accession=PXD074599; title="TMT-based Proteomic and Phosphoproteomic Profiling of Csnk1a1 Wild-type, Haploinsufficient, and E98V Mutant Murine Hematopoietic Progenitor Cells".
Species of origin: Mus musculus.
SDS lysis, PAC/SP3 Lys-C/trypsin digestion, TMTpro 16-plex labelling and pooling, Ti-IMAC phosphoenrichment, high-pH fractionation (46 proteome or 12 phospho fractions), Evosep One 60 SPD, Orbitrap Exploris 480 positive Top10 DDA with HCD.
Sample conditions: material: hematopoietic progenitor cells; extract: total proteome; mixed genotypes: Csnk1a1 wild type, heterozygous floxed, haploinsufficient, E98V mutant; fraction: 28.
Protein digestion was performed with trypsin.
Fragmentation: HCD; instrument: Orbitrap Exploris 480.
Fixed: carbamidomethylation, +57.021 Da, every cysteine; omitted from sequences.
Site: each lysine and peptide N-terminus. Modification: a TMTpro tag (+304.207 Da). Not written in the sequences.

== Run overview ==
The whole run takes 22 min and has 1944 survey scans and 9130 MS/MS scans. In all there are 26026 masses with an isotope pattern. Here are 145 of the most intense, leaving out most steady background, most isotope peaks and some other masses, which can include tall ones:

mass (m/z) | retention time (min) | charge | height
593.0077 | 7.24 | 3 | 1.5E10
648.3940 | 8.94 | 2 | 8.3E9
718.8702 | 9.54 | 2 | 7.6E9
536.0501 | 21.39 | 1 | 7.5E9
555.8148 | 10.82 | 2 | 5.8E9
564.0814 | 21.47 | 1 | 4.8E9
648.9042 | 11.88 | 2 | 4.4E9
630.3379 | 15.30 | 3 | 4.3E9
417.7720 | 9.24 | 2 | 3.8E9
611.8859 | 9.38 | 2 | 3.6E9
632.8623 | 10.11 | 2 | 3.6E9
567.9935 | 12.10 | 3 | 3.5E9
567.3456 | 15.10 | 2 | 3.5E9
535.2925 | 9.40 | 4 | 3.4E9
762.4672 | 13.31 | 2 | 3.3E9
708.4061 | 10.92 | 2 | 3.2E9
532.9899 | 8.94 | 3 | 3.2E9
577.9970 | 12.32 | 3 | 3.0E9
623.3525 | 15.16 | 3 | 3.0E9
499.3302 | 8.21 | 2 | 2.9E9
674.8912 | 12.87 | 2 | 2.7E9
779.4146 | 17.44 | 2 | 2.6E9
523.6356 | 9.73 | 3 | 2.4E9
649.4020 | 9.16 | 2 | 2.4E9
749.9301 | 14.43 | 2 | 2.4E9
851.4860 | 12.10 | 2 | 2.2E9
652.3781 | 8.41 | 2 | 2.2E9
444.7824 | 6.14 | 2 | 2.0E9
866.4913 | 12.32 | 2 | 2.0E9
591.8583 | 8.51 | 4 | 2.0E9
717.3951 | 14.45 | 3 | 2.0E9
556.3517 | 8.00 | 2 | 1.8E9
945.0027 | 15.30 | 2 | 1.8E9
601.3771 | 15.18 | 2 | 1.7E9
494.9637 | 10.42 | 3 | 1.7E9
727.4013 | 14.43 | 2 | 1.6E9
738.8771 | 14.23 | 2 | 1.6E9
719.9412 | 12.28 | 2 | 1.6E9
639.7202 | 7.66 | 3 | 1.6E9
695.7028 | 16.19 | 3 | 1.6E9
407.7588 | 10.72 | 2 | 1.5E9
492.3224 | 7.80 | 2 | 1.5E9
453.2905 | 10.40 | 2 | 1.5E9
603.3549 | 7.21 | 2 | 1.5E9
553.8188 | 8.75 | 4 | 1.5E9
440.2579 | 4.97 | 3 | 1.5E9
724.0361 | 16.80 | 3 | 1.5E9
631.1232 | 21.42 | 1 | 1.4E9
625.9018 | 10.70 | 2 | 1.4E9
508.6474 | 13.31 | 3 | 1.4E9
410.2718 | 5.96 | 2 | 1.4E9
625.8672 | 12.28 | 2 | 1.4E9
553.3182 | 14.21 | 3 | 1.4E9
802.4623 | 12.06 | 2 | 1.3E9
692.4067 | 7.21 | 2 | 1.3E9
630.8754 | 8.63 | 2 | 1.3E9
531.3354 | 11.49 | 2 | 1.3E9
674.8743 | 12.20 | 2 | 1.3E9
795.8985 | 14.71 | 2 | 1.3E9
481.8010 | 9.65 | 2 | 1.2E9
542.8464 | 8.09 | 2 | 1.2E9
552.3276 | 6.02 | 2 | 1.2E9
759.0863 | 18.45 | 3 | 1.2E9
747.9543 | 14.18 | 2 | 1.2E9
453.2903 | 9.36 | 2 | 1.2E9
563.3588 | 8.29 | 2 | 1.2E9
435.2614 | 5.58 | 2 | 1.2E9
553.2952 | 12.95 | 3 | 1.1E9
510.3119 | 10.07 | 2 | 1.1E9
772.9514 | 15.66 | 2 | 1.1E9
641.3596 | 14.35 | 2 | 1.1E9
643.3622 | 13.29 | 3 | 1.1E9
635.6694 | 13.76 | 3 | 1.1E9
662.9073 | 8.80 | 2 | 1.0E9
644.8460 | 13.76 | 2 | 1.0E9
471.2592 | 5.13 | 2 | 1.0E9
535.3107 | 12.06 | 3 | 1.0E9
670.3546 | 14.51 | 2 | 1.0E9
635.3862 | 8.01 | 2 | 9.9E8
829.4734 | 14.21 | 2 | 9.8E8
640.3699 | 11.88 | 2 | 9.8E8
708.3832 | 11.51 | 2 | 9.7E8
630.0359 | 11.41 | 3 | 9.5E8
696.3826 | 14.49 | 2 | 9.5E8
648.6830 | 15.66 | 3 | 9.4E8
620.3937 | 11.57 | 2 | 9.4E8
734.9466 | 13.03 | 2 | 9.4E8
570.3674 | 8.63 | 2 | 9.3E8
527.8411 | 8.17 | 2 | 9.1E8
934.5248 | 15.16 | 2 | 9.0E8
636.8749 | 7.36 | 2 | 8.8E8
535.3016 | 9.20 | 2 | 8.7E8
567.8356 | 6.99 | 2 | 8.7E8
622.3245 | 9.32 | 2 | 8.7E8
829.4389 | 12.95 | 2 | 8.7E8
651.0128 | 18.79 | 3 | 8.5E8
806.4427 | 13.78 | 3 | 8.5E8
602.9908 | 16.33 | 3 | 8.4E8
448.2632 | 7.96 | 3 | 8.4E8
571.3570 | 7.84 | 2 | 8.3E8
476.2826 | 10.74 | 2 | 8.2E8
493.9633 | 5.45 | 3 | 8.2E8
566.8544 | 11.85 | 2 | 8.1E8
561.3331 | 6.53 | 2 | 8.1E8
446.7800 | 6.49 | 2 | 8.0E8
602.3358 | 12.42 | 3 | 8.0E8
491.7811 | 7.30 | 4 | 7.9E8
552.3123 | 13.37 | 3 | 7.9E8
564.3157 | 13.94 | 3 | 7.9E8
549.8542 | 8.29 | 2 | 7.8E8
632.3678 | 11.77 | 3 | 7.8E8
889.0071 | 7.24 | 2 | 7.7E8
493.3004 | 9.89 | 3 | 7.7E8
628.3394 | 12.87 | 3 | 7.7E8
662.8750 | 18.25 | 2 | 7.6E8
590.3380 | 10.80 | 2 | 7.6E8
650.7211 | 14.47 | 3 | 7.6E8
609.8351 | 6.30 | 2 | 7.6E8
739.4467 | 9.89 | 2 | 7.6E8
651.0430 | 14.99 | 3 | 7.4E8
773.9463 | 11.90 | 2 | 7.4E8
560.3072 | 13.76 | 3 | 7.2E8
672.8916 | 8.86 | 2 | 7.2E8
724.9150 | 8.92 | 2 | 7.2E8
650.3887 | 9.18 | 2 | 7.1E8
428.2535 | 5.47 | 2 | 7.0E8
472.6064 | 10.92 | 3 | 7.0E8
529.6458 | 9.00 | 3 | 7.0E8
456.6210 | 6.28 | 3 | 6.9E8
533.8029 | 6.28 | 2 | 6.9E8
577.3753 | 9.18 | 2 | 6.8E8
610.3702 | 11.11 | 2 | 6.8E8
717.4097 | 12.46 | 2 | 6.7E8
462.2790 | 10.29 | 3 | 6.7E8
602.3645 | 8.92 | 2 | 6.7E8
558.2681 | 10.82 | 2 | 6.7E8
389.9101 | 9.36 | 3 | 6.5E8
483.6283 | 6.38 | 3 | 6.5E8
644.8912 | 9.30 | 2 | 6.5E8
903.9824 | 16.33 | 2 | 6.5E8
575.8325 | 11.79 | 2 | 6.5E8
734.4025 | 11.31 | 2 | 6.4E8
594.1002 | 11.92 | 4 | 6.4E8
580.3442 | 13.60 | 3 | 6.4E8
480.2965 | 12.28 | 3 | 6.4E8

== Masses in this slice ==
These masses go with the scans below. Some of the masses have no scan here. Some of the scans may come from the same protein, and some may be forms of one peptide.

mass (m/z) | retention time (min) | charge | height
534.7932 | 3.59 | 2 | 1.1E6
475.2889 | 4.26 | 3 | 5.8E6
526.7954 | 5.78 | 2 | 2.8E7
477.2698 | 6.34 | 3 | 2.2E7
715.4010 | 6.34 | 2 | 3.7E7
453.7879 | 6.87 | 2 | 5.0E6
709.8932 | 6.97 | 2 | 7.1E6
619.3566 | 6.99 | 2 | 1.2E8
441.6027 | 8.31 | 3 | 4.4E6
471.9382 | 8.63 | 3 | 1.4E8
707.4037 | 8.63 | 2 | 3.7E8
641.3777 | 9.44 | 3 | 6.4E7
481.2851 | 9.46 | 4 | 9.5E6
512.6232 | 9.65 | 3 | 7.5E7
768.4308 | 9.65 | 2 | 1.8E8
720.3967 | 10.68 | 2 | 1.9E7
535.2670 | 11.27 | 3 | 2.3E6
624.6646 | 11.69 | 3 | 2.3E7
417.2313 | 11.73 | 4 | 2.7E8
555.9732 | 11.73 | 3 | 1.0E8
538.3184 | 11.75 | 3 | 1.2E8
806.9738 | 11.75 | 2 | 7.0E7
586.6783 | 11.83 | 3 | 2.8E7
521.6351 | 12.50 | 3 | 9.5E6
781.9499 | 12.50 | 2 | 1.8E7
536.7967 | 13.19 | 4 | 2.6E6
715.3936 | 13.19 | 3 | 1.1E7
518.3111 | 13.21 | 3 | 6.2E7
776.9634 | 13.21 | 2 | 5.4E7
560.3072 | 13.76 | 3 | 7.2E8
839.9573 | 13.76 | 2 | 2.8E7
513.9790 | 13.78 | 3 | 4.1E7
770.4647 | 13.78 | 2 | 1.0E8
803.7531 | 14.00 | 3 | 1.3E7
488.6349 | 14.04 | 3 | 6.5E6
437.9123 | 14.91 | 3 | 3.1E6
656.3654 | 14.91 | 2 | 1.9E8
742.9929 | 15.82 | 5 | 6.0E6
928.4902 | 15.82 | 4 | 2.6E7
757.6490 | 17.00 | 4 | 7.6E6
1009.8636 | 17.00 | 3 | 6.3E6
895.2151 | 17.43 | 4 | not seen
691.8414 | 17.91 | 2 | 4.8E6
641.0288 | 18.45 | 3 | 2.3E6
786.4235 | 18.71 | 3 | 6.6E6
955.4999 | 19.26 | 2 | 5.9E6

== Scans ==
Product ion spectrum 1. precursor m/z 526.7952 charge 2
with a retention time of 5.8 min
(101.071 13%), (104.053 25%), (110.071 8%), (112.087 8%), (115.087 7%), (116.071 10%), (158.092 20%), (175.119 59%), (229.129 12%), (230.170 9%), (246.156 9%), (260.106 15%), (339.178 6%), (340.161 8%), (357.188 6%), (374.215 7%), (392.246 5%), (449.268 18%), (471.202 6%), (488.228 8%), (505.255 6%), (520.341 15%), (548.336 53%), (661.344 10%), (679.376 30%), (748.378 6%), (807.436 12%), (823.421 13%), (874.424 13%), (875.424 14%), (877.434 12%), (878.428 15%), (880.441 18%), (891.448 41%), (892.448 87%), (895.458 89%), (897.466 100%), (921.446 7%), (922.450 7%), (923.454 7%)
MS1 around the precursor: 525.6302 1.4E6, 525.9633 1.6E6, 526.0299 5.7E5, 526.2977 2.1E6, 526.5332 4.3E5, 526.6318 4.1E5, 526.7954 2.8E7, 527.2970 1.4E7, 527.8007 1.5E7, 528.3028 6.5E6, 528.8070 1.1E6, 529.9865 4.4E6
Fragment assignments: 101.07 Imm-Q, 104.05 Imm-M, 112.09 Imm-R-NH3, 158.09 y1-NH3, 175.12 y1, 229.13 y2-NH3, 246.16 y2, 357.19 y3-NH3, 374.22 y3, 392.25 b1, 449.27 b2, 488.23 y4-NH3, 505.26 y4, 520.34 a3, 548.34 b3, 661.34 y6, 679.38 b4, 807.44 b5
Best hit: SGVMQAR (confidence 99%)

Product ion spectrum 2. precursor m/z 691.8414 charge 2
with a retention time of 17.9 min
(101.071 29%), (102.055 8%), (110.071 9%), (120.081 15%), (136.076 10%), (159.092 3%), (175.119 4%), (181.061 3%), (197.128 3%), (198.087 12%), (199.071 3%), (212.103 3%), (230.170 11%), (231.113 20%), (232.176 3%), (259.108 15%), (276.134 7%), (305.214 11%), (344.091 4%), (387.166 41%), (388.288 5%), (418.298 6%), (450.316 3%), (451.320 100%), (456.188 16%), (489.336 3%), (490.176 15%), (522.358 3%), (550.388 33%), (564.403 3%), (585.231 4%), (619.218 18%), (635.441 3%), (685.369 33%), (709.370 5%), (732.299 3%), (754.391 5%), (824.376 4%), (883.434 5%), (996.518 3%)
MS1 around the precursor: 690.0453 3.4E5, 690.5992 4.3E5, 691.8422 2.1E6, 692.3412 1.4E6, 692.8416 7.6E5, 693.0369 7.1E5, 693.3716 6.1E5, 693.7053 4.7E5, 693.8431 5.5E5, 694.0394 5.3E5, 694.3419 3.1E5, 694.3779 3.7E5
Fragment assignments: none
Best hit: no peptide assigned

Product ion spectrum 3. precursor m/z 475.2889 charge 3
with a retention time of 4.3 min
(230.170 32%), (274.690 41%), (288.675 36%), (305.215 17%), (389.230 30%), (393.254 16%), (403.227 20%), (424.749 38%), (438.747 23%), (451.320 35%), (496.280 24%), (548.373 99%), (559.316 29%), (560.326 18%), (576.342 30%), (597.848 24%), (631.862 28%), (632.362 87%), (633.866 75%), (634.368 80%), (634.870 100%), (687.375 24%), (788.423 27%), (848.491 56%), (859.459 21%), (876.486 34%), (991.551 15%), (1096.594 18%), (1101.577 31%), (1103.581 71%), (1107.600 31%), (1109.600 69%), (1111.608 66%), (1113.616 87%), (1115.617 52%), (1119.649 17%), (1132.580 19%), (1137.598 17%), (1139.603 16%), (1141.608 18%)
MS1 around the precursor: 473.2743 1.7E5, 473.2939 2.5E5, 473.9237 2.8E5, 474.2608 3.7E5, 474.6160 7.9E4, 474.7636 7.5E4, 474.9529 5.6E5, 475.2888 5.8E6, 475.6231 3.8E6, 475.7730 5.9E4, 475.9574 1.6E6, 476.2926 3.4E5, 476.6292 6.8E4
Fragment assignments: 274.69 y2++, 288.68 b2++, 305.22 tag ion, 403.23 b4++, 438.75 b5++, 451.32 y1, 548.37 y2, 559.32 b2-NH3, 576.34 b2, 687.38 b3-NH3, 788.42 b4-NH3, 848.49 a5, 859.46 b5-NH3, 876.49 b5
Best hit: RDQTAPK (confidence 95%)

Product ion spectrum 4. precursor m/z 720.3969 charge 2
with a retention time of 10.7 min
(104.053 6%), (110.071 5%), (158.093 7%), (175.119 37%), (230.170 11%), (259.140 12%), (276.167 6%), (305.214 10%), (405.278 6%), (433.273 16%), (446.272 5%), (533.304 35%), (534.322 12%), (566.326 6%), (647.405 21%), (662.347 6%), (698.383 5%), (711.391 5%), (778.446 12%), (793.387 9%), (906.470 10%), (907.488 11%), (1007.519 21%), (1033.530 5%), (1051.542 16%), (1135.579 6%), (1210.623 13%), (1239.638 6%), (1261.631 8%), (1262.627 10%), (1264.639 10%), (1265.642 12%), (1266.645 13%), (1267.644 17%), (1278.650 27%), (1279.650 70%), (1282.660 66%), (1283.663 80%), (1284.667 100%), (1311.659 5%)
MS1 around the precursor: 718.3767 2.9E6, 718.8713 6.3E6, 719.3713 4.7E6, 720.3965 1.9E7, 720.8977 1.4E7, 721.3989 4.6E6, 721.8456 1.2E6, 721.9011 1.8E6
Fragment assignments: 104.05 Imm-M, 158.09 y1-NH3, 175.12 y1, 259.14 y2-NH3, 276.17 y2, 305.21 tag ion, 405.28 a1, 433.27 b1, 446.27 y4, 533.30 y5, 534.32 b2, 647.41 b3, 662.35 y6, 711.39 prec-H2O++, 778.45 b4, 793.39 y7, 906.47 y8, 907.49 b5, 1007.52 y9, 1033.53 b7-H2O, 1051.54 b7
Best hit: QTLMESGITR (confidence 99%)

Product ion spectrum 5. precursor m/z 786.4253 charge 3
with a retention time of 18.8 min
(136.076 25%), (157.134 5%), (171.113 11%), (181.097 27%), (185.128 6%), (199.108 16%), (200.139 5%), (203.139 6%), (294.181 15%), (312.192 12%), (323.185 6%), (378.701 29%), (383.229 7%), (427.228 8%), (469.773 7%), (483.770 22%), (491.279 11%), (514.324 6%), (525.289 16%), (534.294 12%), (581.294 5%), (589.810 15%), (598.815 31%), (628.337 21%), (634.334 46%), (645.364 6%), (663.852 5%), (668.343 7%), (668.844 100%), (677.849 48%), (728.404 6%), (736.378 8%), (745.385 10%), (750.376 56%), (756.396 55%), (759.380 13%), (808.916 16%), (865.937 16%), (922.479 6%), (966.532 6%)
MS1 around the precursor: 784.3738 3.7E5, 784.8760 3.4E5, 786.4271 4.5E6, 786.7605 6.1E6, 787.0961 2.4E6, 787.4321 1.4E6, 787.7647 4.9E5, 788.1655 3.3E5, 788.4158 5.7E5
Fragment assignments: none
Best hit: no confident match

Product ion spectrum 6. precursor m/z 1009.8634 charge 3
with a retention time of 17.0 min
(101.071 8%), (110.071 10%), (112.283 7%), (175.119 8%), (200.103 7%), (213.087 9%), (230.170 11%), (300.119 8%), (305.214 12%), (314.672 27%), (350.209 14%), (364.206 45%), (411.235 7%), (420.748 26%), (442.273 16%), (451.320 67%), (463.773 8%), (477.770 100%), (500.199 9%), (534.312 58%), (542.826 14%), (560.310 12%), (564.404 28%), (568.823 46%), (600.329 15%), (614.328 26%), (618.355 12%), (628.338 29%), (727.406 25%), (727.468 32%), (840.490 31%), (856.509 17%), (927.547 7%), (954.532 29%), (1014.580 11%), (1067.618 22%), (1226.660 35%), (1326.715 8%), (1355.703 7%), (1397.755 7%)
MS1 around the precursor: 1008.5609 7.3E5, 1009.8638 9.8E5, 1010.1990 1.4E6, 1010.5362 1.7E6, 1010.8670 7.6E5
Fragment assignments: 101.07 Imm-Q, 110.07 Imm-H, 200.10 int. AQ, 213.09 int. PD, 300.12 int. PDS, 305.21 tag ion, 314.67 b3++, 364.21 b4++, 420.75 b5++, 442.27 b1, 451.32 y1, 477.77 b6++, 500.20 int. PDSAE, 534.31 b7++, 564.40 y2, 614.33 b8++, 628.34 b3, 727.41 b4, 727.47 y3, 840.49 b5, 856.51 y4, 927.55 y5, 954.53 b6, 1014.58 y6, 1067.62 b7, 1226.66 y8, 1326.72 b9, 1355.70 y9, 1397.76 b10
Best hit: HADVLNLCVAQFEPDSAEYIK (confidence 99%)

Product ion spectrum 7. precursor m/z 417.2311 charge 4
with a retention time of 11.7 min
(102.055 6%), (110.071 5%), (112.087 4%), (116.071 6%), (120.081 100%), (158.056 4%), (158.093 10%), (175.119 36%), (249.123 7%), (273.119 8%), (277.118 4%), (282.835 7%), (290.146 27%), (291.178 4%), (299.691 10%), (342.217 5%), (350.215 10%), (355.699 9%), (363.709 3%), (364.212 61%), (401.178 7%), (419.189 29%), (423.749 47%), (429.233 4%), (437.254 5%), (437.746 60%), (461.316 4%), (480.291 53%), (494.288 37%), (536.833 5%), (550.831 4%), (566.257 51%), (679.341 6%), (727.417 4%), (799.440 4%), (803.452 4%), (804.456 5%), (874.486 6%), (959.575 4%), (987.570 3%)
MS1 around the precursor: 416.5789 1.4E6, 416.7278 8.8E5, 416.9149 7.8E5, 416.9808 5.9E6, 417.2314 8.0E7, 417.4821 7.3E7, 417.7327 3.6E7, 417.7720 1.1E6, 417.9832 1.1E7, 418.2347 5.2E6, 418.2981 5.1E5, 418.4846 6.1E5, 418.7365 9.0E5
Fragment assignments: 102.06 Imm-E, 110.07 Imm-H, 112.09 Imm-R-NH3, 120.08 Imm-F, 158.09 y1-NH3, 175.12 y1, 249.12 int. EF-CO, 273.12 y2-NH3, 277.12 int. EF, 290.15 y2, 291.18 b2-NH3++, 299.69 b2++, 355.70 b3-NH3++, 364.21 b3++, 401.18 y3-H2O, 419.19 y3, 429.23 b4-NH3++, 437.75 b4++, 461.32 b1, 494.29 b5++, 550.83 b6++, 566.26 y4, 679.34 y5, 727.42 b3, 874.49 b4, 959.58 a5, 987.57 b5
Best hit: RHEFLIFEDR (confidence 99%)

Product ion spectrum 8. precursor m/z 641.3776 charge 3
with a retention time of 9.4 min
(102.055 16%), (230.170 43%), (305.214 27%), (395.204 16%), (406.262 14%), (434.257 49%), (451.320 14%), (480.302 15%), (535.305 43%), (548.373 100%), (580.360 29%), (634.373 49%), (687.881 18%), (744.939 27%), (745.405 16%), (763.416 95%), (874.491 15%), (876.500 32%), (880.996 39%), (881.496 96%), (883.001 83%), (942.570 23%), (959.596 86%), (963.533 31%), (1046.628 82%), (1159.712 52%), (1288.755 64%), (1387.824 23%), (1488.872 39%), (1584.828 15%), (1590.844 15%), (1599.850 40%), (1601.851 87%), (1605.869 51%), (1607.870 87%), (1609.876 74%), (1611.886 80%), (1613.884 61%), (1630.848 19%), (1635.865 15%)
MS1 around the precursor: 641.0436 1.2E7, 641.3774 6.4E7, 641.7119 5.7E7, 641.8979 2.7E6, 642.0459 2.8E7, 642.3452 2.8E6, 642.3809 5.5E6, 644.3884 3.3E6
Fragment assignments: 102.06 Imm-E, 305.21 tag ion, 406.26 a1, 434.26 b1, 451.32 y1, 480.30 y6++, 535.31 b2, 548.37 y2, 580.36 y8++, 634.37 b3, 687.88 b10++, 744.94 y11++, 745.41 b4-H2O, 763.42 b4, 876.50 b5, 942.57 y6-NH3, 959.60 y6, 963.53 b6, 1046.63 y7, 1159.71 y8, 1288.76 y9, 1387.82 y10, 1488.87 y11
Best hit: ETVELSPTGRPK (confidence 99%)

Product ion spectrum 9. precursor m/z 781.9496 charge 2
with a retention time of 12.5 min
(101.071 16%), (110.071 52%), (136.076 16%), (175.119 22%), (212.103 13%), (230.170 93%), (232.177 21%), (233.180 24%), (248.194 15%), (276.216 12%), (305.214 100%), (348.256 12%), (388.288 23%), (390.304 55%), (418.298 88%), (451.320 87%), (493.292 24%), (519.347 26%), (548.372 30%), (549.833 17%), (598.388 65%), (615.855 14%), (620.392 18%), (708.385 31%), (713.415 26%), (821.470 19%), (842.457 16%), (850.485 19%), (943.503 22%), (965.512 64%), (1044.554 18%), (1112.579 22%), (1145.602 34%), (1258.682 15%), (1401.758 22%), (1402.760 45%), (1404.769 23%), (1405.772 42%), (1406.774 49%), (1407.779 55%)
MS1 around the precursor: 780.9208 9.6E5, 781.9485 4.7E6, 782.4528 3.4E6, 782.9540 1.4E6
Fragment assignments: 305.21 tag ion, 390.30 a1, 418.30 b1, 451.32 y1, 519.35 b2, 598.39 y2, 620.39 b3, 713.42 y3, 842.46 y4, 850.49 b5, 943.50 y5, 965.51 b6, 1044.55 y6, 1112.58 b7, 1145.60 y7
Best hit: ITTTEDFK (confidence 99%)

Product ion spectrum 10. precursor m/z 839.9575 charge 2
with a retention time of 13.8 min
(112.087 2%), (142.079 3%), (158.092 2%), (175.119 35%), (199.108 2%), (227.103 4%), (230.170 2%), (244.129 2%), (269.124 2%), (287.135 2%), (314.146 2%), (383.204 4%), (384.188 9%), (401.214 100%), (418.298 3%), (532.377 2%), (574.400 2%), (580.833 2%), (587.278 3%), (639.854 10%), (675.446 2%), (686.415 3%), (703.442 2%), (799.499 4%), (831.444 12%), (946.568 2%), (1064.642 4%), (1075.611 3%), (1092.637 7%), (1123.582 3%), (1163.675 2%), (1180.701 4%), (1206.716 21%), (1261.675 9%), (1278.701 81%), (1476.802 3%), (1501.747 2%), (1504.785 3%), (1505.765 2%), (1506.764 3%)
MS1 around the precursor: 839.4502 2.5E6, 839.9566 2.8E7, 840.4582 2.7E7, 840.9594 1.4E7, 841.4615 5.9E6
Fragment assignments: 112.09 Imm-R-NH3, 158.09 y1-NH3, 175.12 y1, 199.11 int. PE-CO, 227.10 int. PE, 287.14 y2-NH3, 383.20 y3-H2O, 384.19 y3-NH3, 401.21 y3, 418.30 b1, 574.40 b2, 587.28 y5, 639.85 b8++, 675.45 a3, 686.42 b3-NH3, 703.44 b3, 799.50 b4-NH3, 831.44 prec-NH3++, 946.57 b5-NH3, 1064.64 a6, 1075.61 b6-NH3, 1092.64 b6, 1163.68 b7, 1261.68 b8-NH3, 1278.70 b8, 1476.80 a10, 1504.79 b10
Best hit: LRELFEADPER (confidence 99%)

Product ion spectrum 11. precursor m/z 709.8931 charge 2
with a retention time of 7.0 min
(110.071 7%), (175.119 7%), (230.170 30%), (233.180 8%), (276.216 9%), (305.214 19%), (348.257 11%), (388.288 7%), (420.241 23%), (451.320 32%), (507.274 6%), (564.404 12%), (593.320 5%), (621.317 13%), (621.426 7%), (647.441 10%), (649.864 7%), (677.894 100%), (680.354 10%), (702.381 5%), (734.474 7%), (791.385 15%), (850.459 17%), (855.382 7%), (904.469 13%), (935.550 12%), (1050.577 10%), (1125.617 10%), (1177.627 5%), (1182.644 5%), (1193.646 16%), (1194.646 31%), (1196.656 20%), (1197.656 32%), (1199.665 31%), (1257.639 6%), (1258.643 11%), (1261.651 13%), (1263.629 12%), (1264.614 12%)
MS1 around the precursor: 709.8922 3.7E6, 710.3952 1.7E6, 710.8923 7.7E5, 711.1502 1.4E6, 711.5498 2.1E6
Fragment assignments: 305.21 tag ion, 420.24 b1, 451.32 y1, 507.27 b2, 564.40 y2, 593.32 a3, 621.32 b3, 647.44 y3-CH4SO, 677.89 prec-CH4SO++, 734.47 y4-CH4SO, 791.39 b5-CH4SO, 855.38 b5, 904.47 b6-CH4SO, 935.55 y6-CH4SO
Best hit: DSNSM(+15.99)IK (confidence 80%)

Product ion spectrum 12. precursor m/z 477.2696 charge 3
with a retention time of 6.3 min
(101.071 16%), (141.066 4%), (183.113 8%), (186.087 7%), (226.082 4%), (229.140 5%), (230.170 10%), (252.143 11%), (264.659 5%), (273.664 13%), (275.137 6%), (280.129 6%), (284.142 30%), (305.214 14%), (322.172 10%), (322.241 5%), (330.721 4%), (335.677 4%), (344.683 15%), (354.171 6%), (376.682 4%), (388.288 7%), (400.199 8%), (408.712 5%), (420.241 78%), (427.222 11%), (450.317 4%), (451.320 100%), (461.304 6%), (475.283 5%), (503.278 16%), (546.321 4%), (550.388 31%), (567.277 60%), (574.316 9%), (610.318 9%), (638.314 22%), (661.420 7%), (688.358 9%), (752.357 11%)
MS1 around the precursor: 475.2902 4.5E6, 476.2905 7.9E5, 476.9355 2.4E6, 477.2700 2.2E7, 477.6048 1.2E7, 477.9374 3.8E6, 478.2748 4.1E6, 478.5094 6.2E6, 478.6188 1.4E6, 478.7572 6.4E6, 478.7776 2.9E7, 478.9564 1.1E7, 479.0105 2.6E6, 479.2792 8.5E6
Fragment assignments: 101.07 Imm-Q, 186.09 int. AN, 305.21 tag ion, 420.24 b1, 451.32 y1, 503.28 b2-CH4SO, 550.39 y2, 567.28 b2, 574.32 b3-CH4SO, 610.32 a3, 638.31 b3, 661.42 y3-NH3, 688.36 b4-CH4SO, 752.36 b4
Best hit: DM(+15.99)ANQVK (confidence 99%)

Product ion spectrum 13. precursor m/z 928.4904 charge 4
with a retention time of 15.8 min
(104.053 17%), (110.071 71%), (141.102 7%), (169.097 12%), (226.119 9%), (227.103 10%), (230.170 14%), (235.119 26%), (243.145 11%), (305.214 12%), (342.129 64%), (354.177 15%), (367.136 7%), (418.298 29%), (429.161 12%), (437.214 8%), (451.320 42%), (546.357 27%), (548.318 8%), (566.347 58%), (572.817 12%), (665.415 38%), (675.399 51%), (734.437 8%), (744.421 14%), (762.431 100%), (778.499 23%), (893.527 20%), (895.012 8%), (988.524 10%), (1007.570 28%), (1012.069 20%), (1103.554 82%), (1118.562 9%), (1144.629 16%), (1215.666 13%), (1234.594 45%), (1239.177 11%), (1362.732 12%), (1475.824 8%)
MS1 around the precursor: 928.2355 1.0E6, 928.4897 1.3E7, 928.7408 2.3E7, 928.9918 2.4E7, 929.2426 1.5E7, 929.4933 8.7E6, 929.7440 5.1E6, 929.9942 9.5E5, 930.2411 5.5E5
Fragment assignments: 104.05 Imm-M, 110.07 Imm-H, 141.10 int. PA-CO, 169.10 int. PA, 226.12 int. PAG, 227.10 int. PE, 235.12 int. PH, 305.21 tag ion, 342.13 int. PED, 354.18 int. PAGQ, 367.14 int. HND, 418.30 b1, 429.16 int. SPED, 437.21 int. TPHT, 451.32 y1, 546.36 b2, 548.32 int. PHTIV, 566.35 y2, 572.82 y7++, 665.42 y3, 675.40 b3, 734.44 a4, 744.42 b4-H2O, 762.43 b4, 778.50 y4, 893.53 y5, 895.01 y13++, 988.52 b6, 1007.57 y6, 1012.07 y15++, 1103.55 b7, 1118.56 b18++, 1144.63 y7, 1215.67 y8, 1234.59 b8, 1239.18 y20++, 1362.73 y9, 1475.82 y10
Best hit: LQESPEDMPAGQTPHTIVLFAHNDLVDK (confidence 99%)

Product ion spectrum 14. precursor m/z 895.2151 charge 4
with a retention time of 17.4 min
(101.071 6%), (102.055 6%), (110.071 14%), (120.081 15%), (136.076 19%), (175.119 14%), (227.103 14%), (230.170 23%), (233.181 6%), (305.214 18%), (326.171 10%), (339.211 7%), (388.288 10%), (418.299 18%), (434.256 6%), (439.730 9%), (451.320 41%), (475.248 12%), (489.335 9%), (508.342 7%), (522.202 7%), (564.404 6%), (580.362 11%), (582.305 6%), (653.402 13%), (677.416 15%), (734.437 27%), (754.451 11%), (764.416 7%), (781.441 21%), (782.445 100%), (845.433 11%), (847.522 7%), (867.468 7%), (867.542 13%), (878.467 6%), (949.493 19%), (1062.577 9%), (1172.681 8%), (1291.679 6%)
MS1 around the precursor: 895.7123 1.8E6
Fragment assignments: 101.07 Imm-Q, 102.06 Imm-E, 136.08 Imm-Y, 305.21 tag ion, 326.17 int. PEV, 339.21 y3++, 434.26 b1, 451.32 y1, 522.20 int. TPCY, 580.36 y2, 677.42 y3, 734.44 y4, 764.42 b4, 847.52 y5, 949.49 b6, 1062.58 b7, 1172.68 y8, 1291.68 b9
Best hit: ETTQNALQTPCYTPYYVAPEVLGPEK (confidence 90%)

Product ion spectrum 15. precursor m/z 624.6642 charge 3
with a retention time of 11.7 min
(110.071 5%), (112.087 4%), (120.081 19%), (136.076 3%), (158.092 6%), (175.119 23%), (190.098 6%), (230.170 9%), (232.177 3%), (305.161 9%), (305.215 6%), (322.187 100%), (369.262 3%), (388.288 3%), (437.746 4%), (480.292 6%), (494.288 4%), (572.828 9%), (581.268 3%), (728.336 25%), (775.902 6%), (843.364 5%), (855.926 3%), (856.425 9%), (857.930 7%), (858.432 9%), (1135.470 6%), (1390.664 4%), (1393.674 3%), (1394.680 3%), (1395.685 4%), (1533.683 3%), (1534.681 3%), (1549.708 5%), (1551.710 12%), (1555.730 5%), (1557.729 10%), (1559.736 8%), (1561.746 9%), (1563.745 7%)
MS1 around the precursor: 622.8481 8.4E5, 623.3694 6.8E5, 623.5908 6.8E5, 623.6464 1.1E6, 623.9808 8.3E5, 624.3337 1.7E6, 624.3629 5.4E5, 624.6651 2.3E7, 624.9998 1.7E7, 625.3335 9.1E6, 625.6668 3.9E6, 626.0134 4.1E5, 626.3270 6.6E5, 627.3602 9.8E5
Fragment assignments: 112.09 Imm-R-NH3, 120.08 Imm-F, 136.08 Imm-Y, 158.09 y1-NH3, 175.12 y1, 305.16 y2-NH3, 305.22 tag ion, 322.19 y2, 369.26 b1++, 572.83 b4++, 581.27 y5, 728.34 y6, 775.90 b8++, 843.36 y7, 1135.47 y9
Best hit: KYEDFSGDFR (confidence 99%)

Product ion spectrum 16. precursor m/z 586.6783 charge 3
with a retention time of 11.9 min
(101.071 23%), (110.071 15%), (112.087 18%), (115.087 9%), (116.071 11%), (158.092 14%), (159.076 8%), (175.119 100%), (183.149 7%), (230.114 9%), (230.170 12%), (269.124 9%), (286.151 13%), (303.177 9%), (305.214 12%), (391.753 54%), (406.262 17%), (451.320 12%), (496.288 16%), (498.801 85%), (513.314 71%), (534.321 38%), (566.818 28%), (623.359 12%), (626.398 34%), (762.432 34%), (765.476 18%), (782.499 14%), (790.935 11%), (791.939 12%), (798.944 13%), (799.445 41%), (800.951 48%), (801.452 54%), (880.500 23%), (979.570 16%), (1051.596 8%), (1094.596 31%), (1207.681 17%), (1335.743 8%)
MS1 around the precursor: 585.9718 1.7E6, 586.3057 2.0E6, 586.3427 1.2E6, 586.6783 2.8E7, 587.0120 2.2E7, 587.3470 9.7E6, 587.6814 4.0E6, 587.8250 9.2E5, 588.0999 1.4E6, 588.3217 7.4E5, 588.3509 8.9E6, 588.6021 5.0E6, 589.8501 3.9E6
Fragment assignments: 101.07 Imm-Q, 112.09 Imm-R-NH3, 158.09 y1-NH3, 175.12 y1, 286.15 y2-NH3, 303.18 y2, 305.21 tag ion, 391.75 y6++, 406.26 b1, 496.29 y4-NH3, 498.80 y8++, 513.31 y4, 534.32 b2, 566.82 b7++, 623.36 b8++, 626.40 y5, 762.43 b4, 765.48 y6-NH3, 782.50 y6, 880.50 y7-NH3, 979.57 y8-NH3, 1094.60 y9-NH3, 1207.68 y10-NH3, 1335.74 y11-NH3
Best hit: TQIDVDRIPLQR (confidence 99%)

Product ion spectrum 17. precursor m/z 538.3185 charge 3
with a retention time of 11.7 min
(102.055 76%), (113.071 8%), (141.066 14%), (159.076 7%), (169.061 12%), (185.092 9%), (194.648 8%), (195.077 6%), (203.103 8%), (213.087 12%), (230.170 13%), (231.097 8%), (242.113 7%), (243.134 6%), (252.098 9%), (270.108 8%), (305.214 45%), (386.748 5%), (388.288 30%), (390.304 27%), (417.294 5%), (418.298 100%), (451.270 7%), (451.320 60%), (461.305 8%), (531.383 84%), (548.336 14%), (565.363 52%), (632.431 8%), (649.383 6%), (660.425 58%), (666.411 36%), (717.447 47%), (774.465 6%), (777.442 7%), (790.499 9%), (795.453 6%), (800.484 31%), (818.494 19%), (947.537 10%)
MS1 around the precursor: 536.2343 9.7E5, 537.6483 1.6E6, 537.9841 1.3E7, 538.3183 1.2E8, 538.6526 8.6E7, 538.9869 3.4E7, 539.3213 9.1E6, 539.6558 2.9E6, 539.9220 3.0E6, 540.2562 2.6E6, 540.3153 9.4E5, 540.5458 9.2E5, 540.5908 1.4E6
Fragment assignments: 102.06 Imm-E, 141.07 int. GT-H2O, 159.08 int. GT, 203.10 int. TE-CO, 213.09 int. TE-H2O, 231.10 int. TE, 243.13 int. LE, 305.21 tag ion, 390.30 a1, 418.30 b1, 451.32 y1, 531.38 b2, 548.34 y2-NH3, 565.36 y2, 632.43 a3, 649.38 y3-NH3, 660.43 b3, 666.41 y3, 717.45 b4, 777.44 y4-H2O, 790.50 a5, 795.45 y4, 800.48 b5-H2O, 818.49 b5, 947.54 b6
Best hit: ILEGTETNK (confidence 99%)

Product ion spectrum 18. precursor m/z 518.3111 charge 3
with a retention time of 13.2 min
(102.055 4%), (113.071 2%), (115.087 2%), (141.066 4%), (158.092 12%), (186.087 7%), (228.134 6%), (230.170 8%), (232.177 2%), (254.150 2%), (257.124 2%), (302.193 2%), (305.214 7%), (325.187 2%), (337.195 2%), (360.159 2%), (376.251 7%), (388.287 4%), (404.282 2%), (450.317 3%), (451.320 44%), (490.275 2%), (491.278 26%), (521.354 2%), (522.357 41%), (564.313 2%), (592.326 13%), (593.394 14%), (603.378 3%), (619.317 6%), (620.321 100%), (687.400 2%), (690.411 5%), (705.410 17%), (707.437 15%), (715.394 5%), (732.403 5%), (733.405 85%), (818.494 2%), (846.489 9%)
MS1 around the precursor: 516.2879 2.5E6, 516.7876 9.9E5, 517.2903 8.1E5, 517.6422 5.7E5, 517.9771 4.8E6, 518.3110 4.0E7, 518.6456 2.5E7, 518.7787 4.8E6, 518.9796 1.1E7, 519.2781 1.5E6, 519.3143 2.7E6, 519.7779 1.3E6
Fragment assignments: 102.06 Imm-E, 158.09 int. NA-CO, 186.09 int. NA, 228.13 int. IN, 257.12 int. NAA, 305.21 tag ion, 376.25 b1, 451.32 y1, 491.28 b2, 522.36 y2, 592.33 a3, 593.39 y3, 620.32 b3, 690.41 y4-NH3, 705.41 a4, 707.44 y4, 715.39 b4-H2O, 733.41 b4, 818.49 a5, 846.49 b5
Best hit: ADELINAAK (confidence 99%)

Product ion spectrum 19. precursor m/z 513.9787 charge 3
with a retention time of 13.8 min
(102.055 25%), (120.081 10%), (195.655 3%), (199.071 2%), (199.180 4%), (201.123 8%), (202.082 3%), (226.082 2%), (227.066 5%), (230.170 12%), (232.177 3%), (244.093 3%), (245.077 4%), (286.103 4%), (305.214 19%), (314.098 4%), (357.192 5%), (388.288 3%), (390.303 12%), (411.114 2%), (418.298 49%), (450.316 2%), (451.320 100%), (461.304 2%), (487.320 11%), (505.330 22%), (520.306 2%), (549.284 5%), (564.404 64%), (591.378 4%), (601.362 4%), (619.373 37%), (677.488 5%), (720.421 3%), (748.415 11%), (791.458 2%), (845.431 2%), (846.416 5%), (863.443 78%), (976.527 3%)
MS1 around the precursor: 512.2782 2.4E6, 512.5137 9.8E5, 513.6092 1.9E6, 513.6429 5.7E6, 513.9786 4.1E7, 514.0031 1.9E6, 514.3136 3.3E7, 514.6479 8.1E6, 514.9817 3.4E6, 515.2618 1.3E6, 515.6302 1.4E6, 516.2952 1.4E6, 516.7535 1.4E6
Fragment assignments: 102.06 Imm-E, 202.08 int. SN, 226.08 int. NE-H2O, 227.07 int. ED-H2O, 244.09 int. NE, 245.08 int. ED, 305.21 tag ion, 390.30 a1, 418.30 b1, 451.32 y1, 487.32 b2-H2O, 505.33 b2, 564.40 y2, 591.38 a3, 601.36 b3-H2O, 619.37 b3, 677.49 y3, 720.42 a4, 748.42 b4, 845.43 b5-H2O, 846.42 b5-NH3, 863.44 b5, 976.53 b6
Best hit: LSNEDILK (confidence 99%)

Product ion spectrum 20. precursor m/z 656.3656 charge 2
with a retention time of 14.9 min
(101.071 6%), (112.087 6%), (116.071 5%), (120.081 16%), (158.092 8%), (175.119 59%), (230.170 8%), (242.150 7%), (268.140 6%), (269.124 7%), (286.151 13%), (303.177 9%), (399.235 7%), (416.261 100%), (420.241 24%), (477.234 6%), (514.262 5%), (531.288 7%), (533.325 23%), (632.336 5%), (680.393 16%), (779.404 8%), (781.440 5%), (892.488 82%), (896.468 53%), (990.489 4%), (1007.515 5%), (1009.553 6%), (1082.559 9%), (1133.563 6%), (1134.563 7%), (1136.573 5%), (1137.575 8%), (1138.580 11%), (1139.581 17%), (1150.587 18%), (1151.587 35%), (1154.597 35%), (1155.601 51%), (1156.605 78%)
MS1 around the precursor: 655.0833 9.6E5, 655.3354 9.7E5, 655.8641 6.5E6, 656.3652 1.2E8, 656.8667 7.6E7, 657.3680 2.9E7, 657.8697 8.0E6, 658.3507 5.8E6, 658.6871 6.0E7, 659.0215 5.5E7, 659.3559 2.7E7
Fragment assignments: 101.07 Imm-Q, 112.09 Imm-R-NH3, 120.08 Imm-F, 158.09 y1-NH3, 175.12 y1, 242.15 int. LQ, 286.15 y2-NH3, 303.18 y2, 399.24 y3-NH3, 416.26 y3, 420.24 b1, 477.23 int. LFTD, 514.26 y4-NH3, 531.29 y4, 533.33 b2, 632.34 y5, 680.39 b3, 779.40 y6, 781.44 b4, 892.49 y7, 896.47 b5, 1009.55 b6
Best hit: DLFTDLQR (confidence 99%)

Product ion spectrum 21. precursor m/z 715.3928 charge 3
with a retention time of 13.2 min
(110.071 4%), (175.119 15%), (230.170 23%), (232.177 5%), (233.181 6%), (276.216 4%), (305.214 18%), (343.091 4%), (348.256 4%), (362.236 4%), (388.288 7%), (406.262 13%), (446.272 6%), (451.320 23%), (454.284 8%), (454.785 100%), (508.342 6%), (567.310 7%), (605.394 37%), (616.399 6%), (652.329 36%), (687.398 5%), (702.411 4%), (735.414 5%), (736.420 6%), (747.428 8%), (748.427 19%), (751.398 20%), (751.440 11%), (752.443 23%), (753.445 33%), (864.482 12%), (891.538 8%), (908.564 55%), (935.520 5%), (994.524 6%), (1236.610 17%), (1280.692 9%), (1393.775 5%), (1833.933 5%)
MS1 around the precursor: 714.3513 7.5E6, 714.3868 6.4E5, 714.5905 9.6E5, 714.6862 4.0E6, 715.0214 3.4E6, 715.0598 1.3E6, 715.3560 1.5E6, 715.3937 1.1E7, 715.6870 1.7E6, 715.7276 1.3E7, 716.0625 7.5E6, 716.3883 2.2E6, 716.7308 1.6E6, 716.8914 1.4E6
Fragment assignments: 175.12 y1, 305.21 tag ion, 406.26 b1, 446.27 y5-NH3++, 454.79 y5++, 652.33 b3, 751.40 b4, 864.48 b5, 891.54 y5-NH3, 908.56 y5, 935.52 b6, 1236.61 b9, 1280.69 y9, 1393.78 y10
Best hit: TMDVIAEGDPGFKR (confidence 99%)

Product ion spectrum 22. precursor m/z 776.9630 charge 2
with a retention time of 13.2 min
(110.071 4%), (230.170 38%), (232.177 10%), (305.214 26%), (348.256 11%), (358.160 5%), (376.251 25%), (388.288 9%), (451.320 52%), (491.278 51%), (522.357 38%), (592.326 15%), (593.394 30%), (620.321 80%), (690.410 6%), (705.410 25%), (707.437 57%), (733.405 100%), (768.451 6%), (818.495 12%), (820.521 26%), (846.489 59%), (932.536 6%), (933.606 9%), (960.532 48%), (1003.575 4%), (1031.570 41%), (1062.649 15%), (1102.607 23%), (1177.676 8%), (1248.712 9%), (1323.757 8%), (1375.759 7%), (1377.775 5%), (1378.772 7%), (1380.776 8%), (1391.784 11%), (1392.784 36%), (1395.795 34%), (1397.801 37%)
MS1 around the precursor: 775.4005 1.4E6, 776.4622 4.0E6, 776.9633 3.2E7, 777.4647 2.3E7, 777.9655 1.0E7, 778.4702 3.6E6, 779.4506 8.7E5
The same neutral mass as scan 18, in a different charge state and at about the same time. The peaks in common include scan 18's b2, b3, b4, b5, y1, y2, y3 and y4.
Fragment assignments: 305.21 tag ion, 348.26 a1, 358.16 int. DEL, 376.25 b1, 451.32 y1, 491.28 b2, 522.36 y2, 592.33 a3, 593.39 y3, 620.32 b3, 690.41 y4-NH3, 705.41 a4, 707.44 y4, 733.41 b4, 768.45 prec-NH3++, 818.50 a5, 820.52 y5, 846.49 b5, 932.54 a6, 933.61 y6, 960.53 b6, 1003.58 a7, 1031.57 b7, 1062.65 y7, 1102.61 b8, 1177.68 y8
Best hit: ADELINAAK (confidence 99%)

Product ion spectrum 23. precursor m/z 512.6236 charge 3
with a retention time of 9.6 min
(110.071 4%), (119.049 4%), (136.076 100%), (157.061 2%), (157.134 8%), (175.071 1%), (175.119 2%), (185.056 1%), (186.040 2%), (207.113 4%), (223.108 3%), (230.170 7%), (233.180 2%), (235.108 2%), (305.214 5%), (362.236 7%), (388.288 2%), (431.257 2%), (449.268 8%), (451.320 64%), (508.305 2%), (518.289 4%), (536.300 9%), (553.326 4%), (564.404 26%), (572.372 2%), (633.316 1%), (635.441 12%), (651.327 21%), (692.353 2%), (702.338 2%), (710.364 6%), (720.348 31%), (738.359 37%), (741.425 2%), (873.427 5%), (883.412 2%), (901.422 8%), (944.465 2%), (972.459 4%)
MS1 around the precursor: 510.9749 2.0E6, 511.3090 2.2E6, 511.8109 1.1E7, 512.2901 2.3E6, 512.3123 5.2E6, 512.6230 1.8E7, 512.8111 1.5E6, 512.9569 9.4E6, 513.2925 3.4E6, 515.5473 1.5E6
Fragment assignments: 136.08 Imm-Y, 157.06 int. SS-H2O, 175.07 int. SS, 207.11 int. YA-CO, 235.11 int. YA, 305.21 tag ion, 362.24 b1, 431.26 b2-H2O, 449.27 b2, 451.32 y1, 508.31 a3, 518.29 b3-H2O, 536.30 b3, 564.40 y2, 633.32 b4-H2O, 635.44 y3, 651.33 b4, 710.36 a5, 720.35 b5-H2O, 738.36 b5, 873.43 a6, 883.41 b6-H2O, 901.42 b6, 944.47 a7, 972.46 b7
Best hit: GSSN(+0.98)SYAIK (confidence 99%)

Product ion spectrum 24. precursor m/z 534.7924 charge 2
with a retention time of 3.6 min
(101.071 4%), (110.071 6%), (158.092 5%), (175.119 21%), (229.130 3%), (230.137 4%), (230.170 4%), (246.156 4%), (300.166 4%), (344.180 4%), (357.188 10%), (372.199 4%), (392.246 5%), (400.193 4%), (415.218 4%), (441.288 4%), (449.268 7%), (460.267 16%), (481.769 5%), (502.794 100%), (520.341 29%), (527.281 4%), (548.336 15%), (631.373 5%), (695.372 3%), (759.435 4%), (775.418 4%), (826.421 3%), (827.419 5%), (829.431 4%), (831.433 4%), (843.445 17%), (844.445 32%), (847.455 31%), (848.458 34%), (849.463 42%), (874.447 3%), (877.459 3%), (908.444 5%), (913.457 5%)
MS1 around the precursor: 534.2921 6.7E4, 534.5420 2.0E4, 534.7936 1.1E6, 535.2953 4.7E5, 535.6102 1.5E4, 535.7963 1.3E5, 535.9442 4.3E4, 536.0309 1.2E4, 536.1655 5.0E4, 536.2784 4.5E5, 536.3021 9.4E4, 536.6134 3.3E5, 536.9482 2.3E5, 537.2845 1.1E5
Compared with scan 1, the neutral mass is about 15.99 Da heavier. Shared peaks include that scan's b1, b2, b3, y1 and y2. Moved by the same mass: that scan's b4 to 695.37.
Fragment assignments: 101.07 Imm-Q, 158.09 y1-NH3, 175.12 y1, 229.13 y2-NH3, 246.16 y2, 357.19 y3-NH3, 392.25 b1, 449.27 b2, 502.79 prec-CH4SO++, 520.34 a3, 548.34 b3, 631.37 b4-CH4SO, 695.37 b4, 759.44 b5-CH4SO
Best hit: SGVM(+15.99)QAR (confidence 99%)

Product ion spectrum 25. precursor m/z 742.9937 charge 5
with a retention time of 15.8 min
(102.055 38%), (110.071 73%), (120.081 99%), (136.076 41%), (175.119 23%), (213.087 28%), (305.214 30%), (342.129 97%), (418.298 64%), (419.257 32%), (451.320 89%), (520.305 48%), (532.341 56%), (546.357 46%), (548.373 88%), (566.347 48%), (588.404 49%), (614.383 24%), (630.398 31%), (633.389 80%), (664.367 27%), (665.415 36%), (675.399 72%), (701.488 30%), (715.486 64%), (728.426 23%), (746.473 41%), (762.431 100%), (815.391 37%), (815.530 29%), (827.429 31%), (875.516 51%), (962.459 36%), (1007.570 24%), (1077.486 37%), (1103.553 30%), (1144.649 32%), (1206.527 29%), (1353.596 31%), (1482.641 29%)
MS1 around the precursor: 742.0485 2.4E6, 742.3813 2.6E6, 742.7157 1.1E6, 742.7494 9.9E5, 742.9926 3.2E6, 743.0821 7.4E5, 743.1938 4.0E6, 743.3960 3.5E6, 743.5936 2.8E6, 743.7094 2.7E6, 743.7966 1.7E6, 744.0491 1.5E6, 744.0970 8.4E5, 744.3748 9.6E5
Same neutral mass as scan 13, at another charge and at about the same time. Shared peaks include that scan's b2, b3, b4, b7, y1, y2, y3 and y6.
Fragment assignments: 102.06 Imm-E, 110.07 Imm-H, 120.08 Imm-F, 305.21 tag ion, 342.13 int. PED, 418.30 b1, 451.32 y1, 546.36 b2, 566.35 y2, 665.42 y3, 675.40 b3, 762.43 b4, 875.52 y5-H2O, 1007.57 y6, 1103.55 b7
Best hit: LQESPEDMPAGQTPHTIVLFAHNDLVDK (confidence 90%)

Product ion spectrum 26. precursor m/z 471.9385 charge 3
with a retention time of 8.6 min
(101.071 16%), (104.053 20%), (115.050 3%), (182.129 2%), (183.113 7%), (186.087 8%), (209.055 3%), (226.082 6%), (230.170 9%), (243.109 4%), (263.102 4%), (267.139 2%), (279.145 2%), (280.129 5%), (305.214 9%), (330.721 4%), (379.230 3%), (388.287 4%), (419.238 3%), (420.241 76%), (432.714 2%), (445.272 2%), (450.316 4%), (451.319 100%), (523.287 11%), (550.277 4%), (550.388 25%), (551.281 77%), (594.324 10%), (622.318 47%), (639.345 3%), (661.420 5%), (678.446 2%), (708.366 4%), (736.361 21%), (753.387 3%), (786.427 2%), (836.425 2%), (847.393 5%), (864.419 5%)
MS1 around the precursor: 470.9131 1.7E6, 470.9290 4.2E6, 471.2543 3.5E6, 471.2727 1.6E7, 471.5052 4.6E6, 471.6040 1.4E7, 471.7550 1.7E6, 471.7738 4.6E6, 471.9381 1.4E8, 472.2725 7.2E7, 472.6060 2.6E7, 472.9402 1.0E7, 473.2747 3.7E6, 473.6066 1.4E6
Relative to scan 12, the neutral mass is about 15.99 Da lighter. The peaks in common include that scan's b1, y1 and y2. Moved by the same mass: that scan's b2 to 551.28, b3 to 622.32, b4 to 736.36.
Fragment assignments: 101.07 Imm-Q, 104.05 Imm-M, 186.09 int. AN, 243.11 int. NQ, 305.21 tag ion, 420.24 b1, 451.32 y1, 523.29 a2, 550.39 y2, 551.28 b2, 594.32 a3, 622.32 b3, 661.42 y3-NH3, 678.45 y3, 708.37 a4, 736.36 b4, 836.43 a5, 847.39 b5-NH3, 864.42 b5
Best hit: DMANQVK (confidence 99%)

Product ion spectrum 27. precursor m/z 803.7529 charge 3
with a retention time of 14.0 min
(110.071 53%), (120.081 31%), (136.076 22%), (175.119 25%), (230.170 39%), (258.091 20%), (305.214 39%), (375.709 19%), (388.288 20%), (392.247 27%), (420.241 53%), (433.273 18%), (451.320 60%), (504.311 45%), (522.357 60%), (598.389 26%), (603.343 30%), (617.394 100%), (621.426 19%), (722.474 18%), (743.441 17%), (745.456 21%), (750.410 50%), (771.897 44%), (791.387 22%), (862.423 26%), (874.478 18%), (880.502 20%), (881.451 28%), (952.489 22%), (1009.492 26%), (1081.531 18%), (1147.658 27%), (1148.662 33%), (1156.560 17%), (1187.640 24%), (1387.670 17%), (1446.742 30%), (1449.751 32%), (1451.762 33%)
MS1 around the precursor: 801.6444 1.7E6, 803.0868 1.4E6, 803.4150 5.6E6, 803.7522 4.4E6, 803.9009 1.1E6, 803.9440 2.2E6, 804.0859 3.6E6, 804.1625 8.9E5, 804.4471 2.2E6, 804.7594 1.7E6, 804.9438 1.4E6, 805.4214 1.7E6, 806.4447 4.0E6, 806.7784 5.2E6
Fragment assignments: 120.08 Imm-F, 136.08 Imm-Y, 305.21 tag ion, 392.25 b1, 451.32 y1, 522.36 y2, 603.34 b3, 621.43 y3, 722.47 y4, 750.41 b4, 881.45 b5, 952.49 b6, 1081.53 b7
Best hit: SPNFMAEQEYNATVAK with an M+1 precursor (confidence 99%)

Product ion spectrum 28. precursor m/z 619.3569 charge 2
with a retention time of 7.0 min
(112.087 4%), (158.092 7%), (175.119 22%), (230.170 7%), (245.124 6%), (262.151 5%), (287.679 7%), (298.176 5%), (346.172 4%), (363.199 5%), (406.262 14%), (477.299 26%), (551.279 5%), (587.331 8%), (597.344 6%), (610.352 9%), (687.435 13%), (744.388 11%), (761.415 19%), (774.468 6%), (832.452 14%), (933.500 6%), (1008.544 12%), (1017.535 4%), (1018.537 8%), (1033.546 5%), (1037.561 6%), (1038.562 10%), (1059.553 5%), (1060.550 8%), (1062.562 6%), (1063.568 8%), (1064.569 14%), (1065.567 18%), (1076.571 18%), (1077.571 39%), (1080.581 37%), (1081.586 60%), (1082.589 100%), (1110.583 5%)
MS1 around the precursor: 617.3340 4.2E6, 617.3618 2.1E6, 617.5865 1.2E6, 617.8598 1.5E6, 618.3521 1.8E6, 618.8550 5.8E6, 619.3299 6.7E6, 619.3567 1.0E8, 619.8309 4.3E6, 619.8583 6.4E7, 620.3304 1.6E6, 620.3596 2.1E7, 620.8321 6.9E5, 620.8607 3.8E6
Fragment assignments: 112.09 Imm-R-NH3, 158.09 y1-NH3, 175.12 y1, 245.12 y2-NH3, 262.15 y2, 298.18 int. PLS, 346.17 y3-NH3, 363.20 y3, 406.26 b1, 477.30 b2, 551.28 y5, 610.35 prec-H2O++, 687.44 b4, 744.39 y7-NH3, 761.42 y7, 774.47 b5, 832.45 y8
Best hit: TAPLSTTSR (confidence 99%)

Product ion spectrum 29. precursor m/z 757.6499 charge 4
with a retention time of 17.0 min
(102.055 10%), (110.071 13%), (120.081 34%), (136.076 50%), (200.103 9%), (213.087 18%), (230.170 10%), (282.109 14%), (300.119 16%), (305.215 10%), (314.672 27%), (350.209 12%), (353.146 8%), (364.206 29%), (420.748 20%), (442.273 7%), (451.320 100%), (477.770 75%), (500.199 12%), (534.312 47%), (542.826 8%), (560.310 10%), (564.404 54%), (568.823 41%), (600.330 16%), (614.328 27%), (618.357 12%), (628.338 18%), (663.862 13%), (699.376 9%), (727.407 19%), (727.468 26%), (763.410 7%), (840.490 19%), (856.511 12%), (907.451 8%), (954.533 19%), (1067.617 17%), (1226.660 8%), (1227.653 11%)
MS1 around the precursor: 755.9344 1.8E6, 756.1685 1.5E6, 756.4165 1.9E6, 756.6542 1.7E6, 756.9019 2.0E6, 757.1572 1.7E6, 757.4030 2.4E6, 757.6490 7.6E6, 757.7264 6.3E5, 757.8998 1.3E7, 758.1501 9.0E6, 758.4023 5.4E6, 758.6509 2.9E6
Same neutral mass as scan 6, at another charge and at about the same time. The peaks in common include that scan's b7, b7++, b8++, y1, y2, y3, y4 and y8.
Fragment assignments: 102.06 Imm-E, 110.07 Imm-H, 120.08 Imm-F, 136.08 Imm-Y, 200.10 int. AQ, 213.09 int. PD, 282.11 int. PDS-H2O, 300.12 int. PDS, 305.22 tag ion, 314.67 b3++, 364.21 b4++, 420.75 b5++, 442.27 b1, 451.32 y1, 477.77 b6++, 500.20 int. PDSAE, 534.31 b7++, 564.40 y2, 614.33 b8++, 628.34 b3, 663.86 b9++, 699.38 b10++, 727.41 b4, 727.47 y3, 763.41 b11++, 840.49 b5, 856.51 y4, 954.53 b6, 1067.62 b7, 1226.66 y8, 1227.65 b8
Best hit: HADVLNLCVAQFEPDSAEYIK (confidence 99%)

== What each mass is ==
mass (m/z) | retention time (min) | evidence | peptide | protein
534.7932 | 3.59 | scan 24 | SGVM(+15.99)QAR | Dock11
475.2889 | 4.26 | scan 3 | RDQTAPK | Setd2
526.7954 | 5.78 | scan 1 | SGVMQAR | Dock11
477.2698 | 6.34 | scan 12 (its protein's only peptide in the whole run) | DM(+15.99)ANQVK | Park7 (rests on one peptide)
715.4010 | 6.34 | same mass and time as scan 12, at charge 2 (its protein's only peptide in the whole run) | DM(+15.99)ANQVK | Park7 (rests on one peptide)
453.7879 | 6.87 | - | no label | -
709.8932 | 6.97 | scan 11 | DSNSM(+15.99)IK (uncertain) | Hells, if the peptide is right
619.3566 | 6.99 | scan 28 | TAPLSTTSR | Atp2a3
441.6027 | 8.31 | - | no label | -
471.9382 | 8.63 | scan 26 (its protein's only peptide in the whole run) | DMANQVK | Park7 (rests on one peptide)
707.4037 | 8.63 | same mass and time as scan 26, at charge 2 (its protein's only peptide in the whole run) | DMANQVK | Park7 (rests on one peptide)
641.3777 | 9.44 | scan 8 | ETVELSPTGRPK | Hells
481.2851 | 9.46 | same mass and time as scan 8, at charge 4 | ETVELSPTGRPK | Hells
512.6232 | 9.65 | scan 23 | GSSN(+0.98)SYAIK | Rps5
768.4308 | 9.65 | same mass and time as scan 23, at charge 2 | GSSN(+0.98)SYAIK | Rps5
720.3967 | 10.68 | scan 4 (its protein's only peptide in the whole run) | QTLMESGITR | Pik3r4 (rests on one peptide)
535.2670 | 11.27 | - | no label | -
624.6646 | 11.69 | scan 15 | KYEDFSGDFR | Dock11
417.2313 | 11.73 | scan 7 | RHEFLIFEDR | Umps
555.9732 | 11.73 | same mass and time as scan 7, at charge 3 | RHEFLIFEDR | Umps
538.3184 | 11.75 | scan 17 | ILEGTETNK | Mrps22
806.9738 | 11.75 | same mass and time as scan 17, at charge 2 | ILEGTETNK | Mrps22
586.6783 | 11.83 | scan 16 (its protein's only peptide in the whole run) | TQIDVDRIPLQR | Kdm4c (rests on one peptide)
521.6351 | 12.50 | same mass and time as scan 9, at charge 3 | ITTTEDFK | Setd2
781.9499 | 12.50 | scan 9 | ITTTEDFK | Setd2
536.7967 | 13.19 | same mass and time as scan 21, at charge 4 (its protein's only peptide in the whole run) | TMDVIAEGDPGFKR | Fam114a2 (rests on one peptide)
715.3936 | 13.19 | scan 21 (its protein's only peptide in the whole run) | TMDVIAEGDPGFKR | Fam114a2 (rests on one peptide)
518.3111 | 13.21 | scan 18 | ADELINAAK | Rps5
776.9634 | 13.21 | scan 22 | ADELINAAK | Rps5
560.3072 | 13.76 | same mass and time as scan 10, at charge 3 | LRELFEADPER | Gpi
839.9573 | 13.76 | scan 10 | LRELFEADPER | Gpi
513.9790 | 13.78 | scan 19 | LSNEDILK | Dock11
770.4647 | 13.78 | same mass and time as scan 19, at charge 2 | LSNEDILK | Dock11
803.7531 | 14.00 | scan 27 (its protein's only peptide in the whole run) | SPNFMAEQEYNATVAK with an M+1 precursor | Kdm4c (rests on one peptide)
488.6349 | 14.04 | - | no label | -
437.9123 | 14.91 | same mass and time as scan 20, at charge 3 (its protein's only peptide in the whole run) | DLFTDLQR | Itgal (rests on one peptide)
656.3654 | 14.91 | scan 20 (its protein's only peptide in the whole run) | DLFTDLQR | Itgal (rests on one peptide)
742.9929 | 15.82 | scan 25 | LQESPEDMPAGQTPHTIVLFAHNDLVDK | Mcm4
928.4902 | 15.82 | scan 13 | LQESPEDMPAGQTPHTIVLFAHNDLVDK | Mcm4
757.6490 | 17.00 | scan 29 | HADVLNLCVAQFEPDSAEYIK | Mrps22
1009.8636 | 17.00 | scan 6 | HADVLNLCVAQFEPDSAEYIK | Mrps22
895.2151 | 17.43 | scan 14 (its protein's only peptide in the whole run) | ETTQNALQTPCYTPYYVAPEVLGPEK | Mapkapk3 (rests on one peptide)
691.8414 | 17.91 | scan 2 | no label | -
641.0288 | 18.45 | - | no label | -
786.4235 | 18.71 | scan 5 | no label | -
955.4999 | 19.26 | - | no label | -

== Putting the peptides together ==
- Scans 1, 15, 19 and 24: 3 peptides of Dedicator of cytokinesis protein 11 (Dock11, A2AF47). These scans cover residues 118-127, 559-566 and 1360-1366 of its 2073 residues.
- Scans 3 and 9: 2 peptides of Histone-lysine N-methyltransferase SETD2 (Setd2, E9Q5F9). These scans cover residues 2022-2028 and 2472-2479 of its 2537 residues.
- Scans 6, 17 and 29: 2 peptides of Small ribosomal subunit protein mS22 (Mrps22, Q9CXW2). These scans cover residues 146-154 and 223-243 of its 359 residues.
- Scans 16 and 27: 2 peptides of Lysine-specific demethylase 4C (Kdm4c, Q8VCD7). These scans cover residues 623-638 and 792-803 of its 1054 residues.
- Scans 18, 22 and 23: 2 peptides of Small ribosomal subunit protein uS7 (Rps5, P97461). These scans cover residues 174-191 of its 204 residues.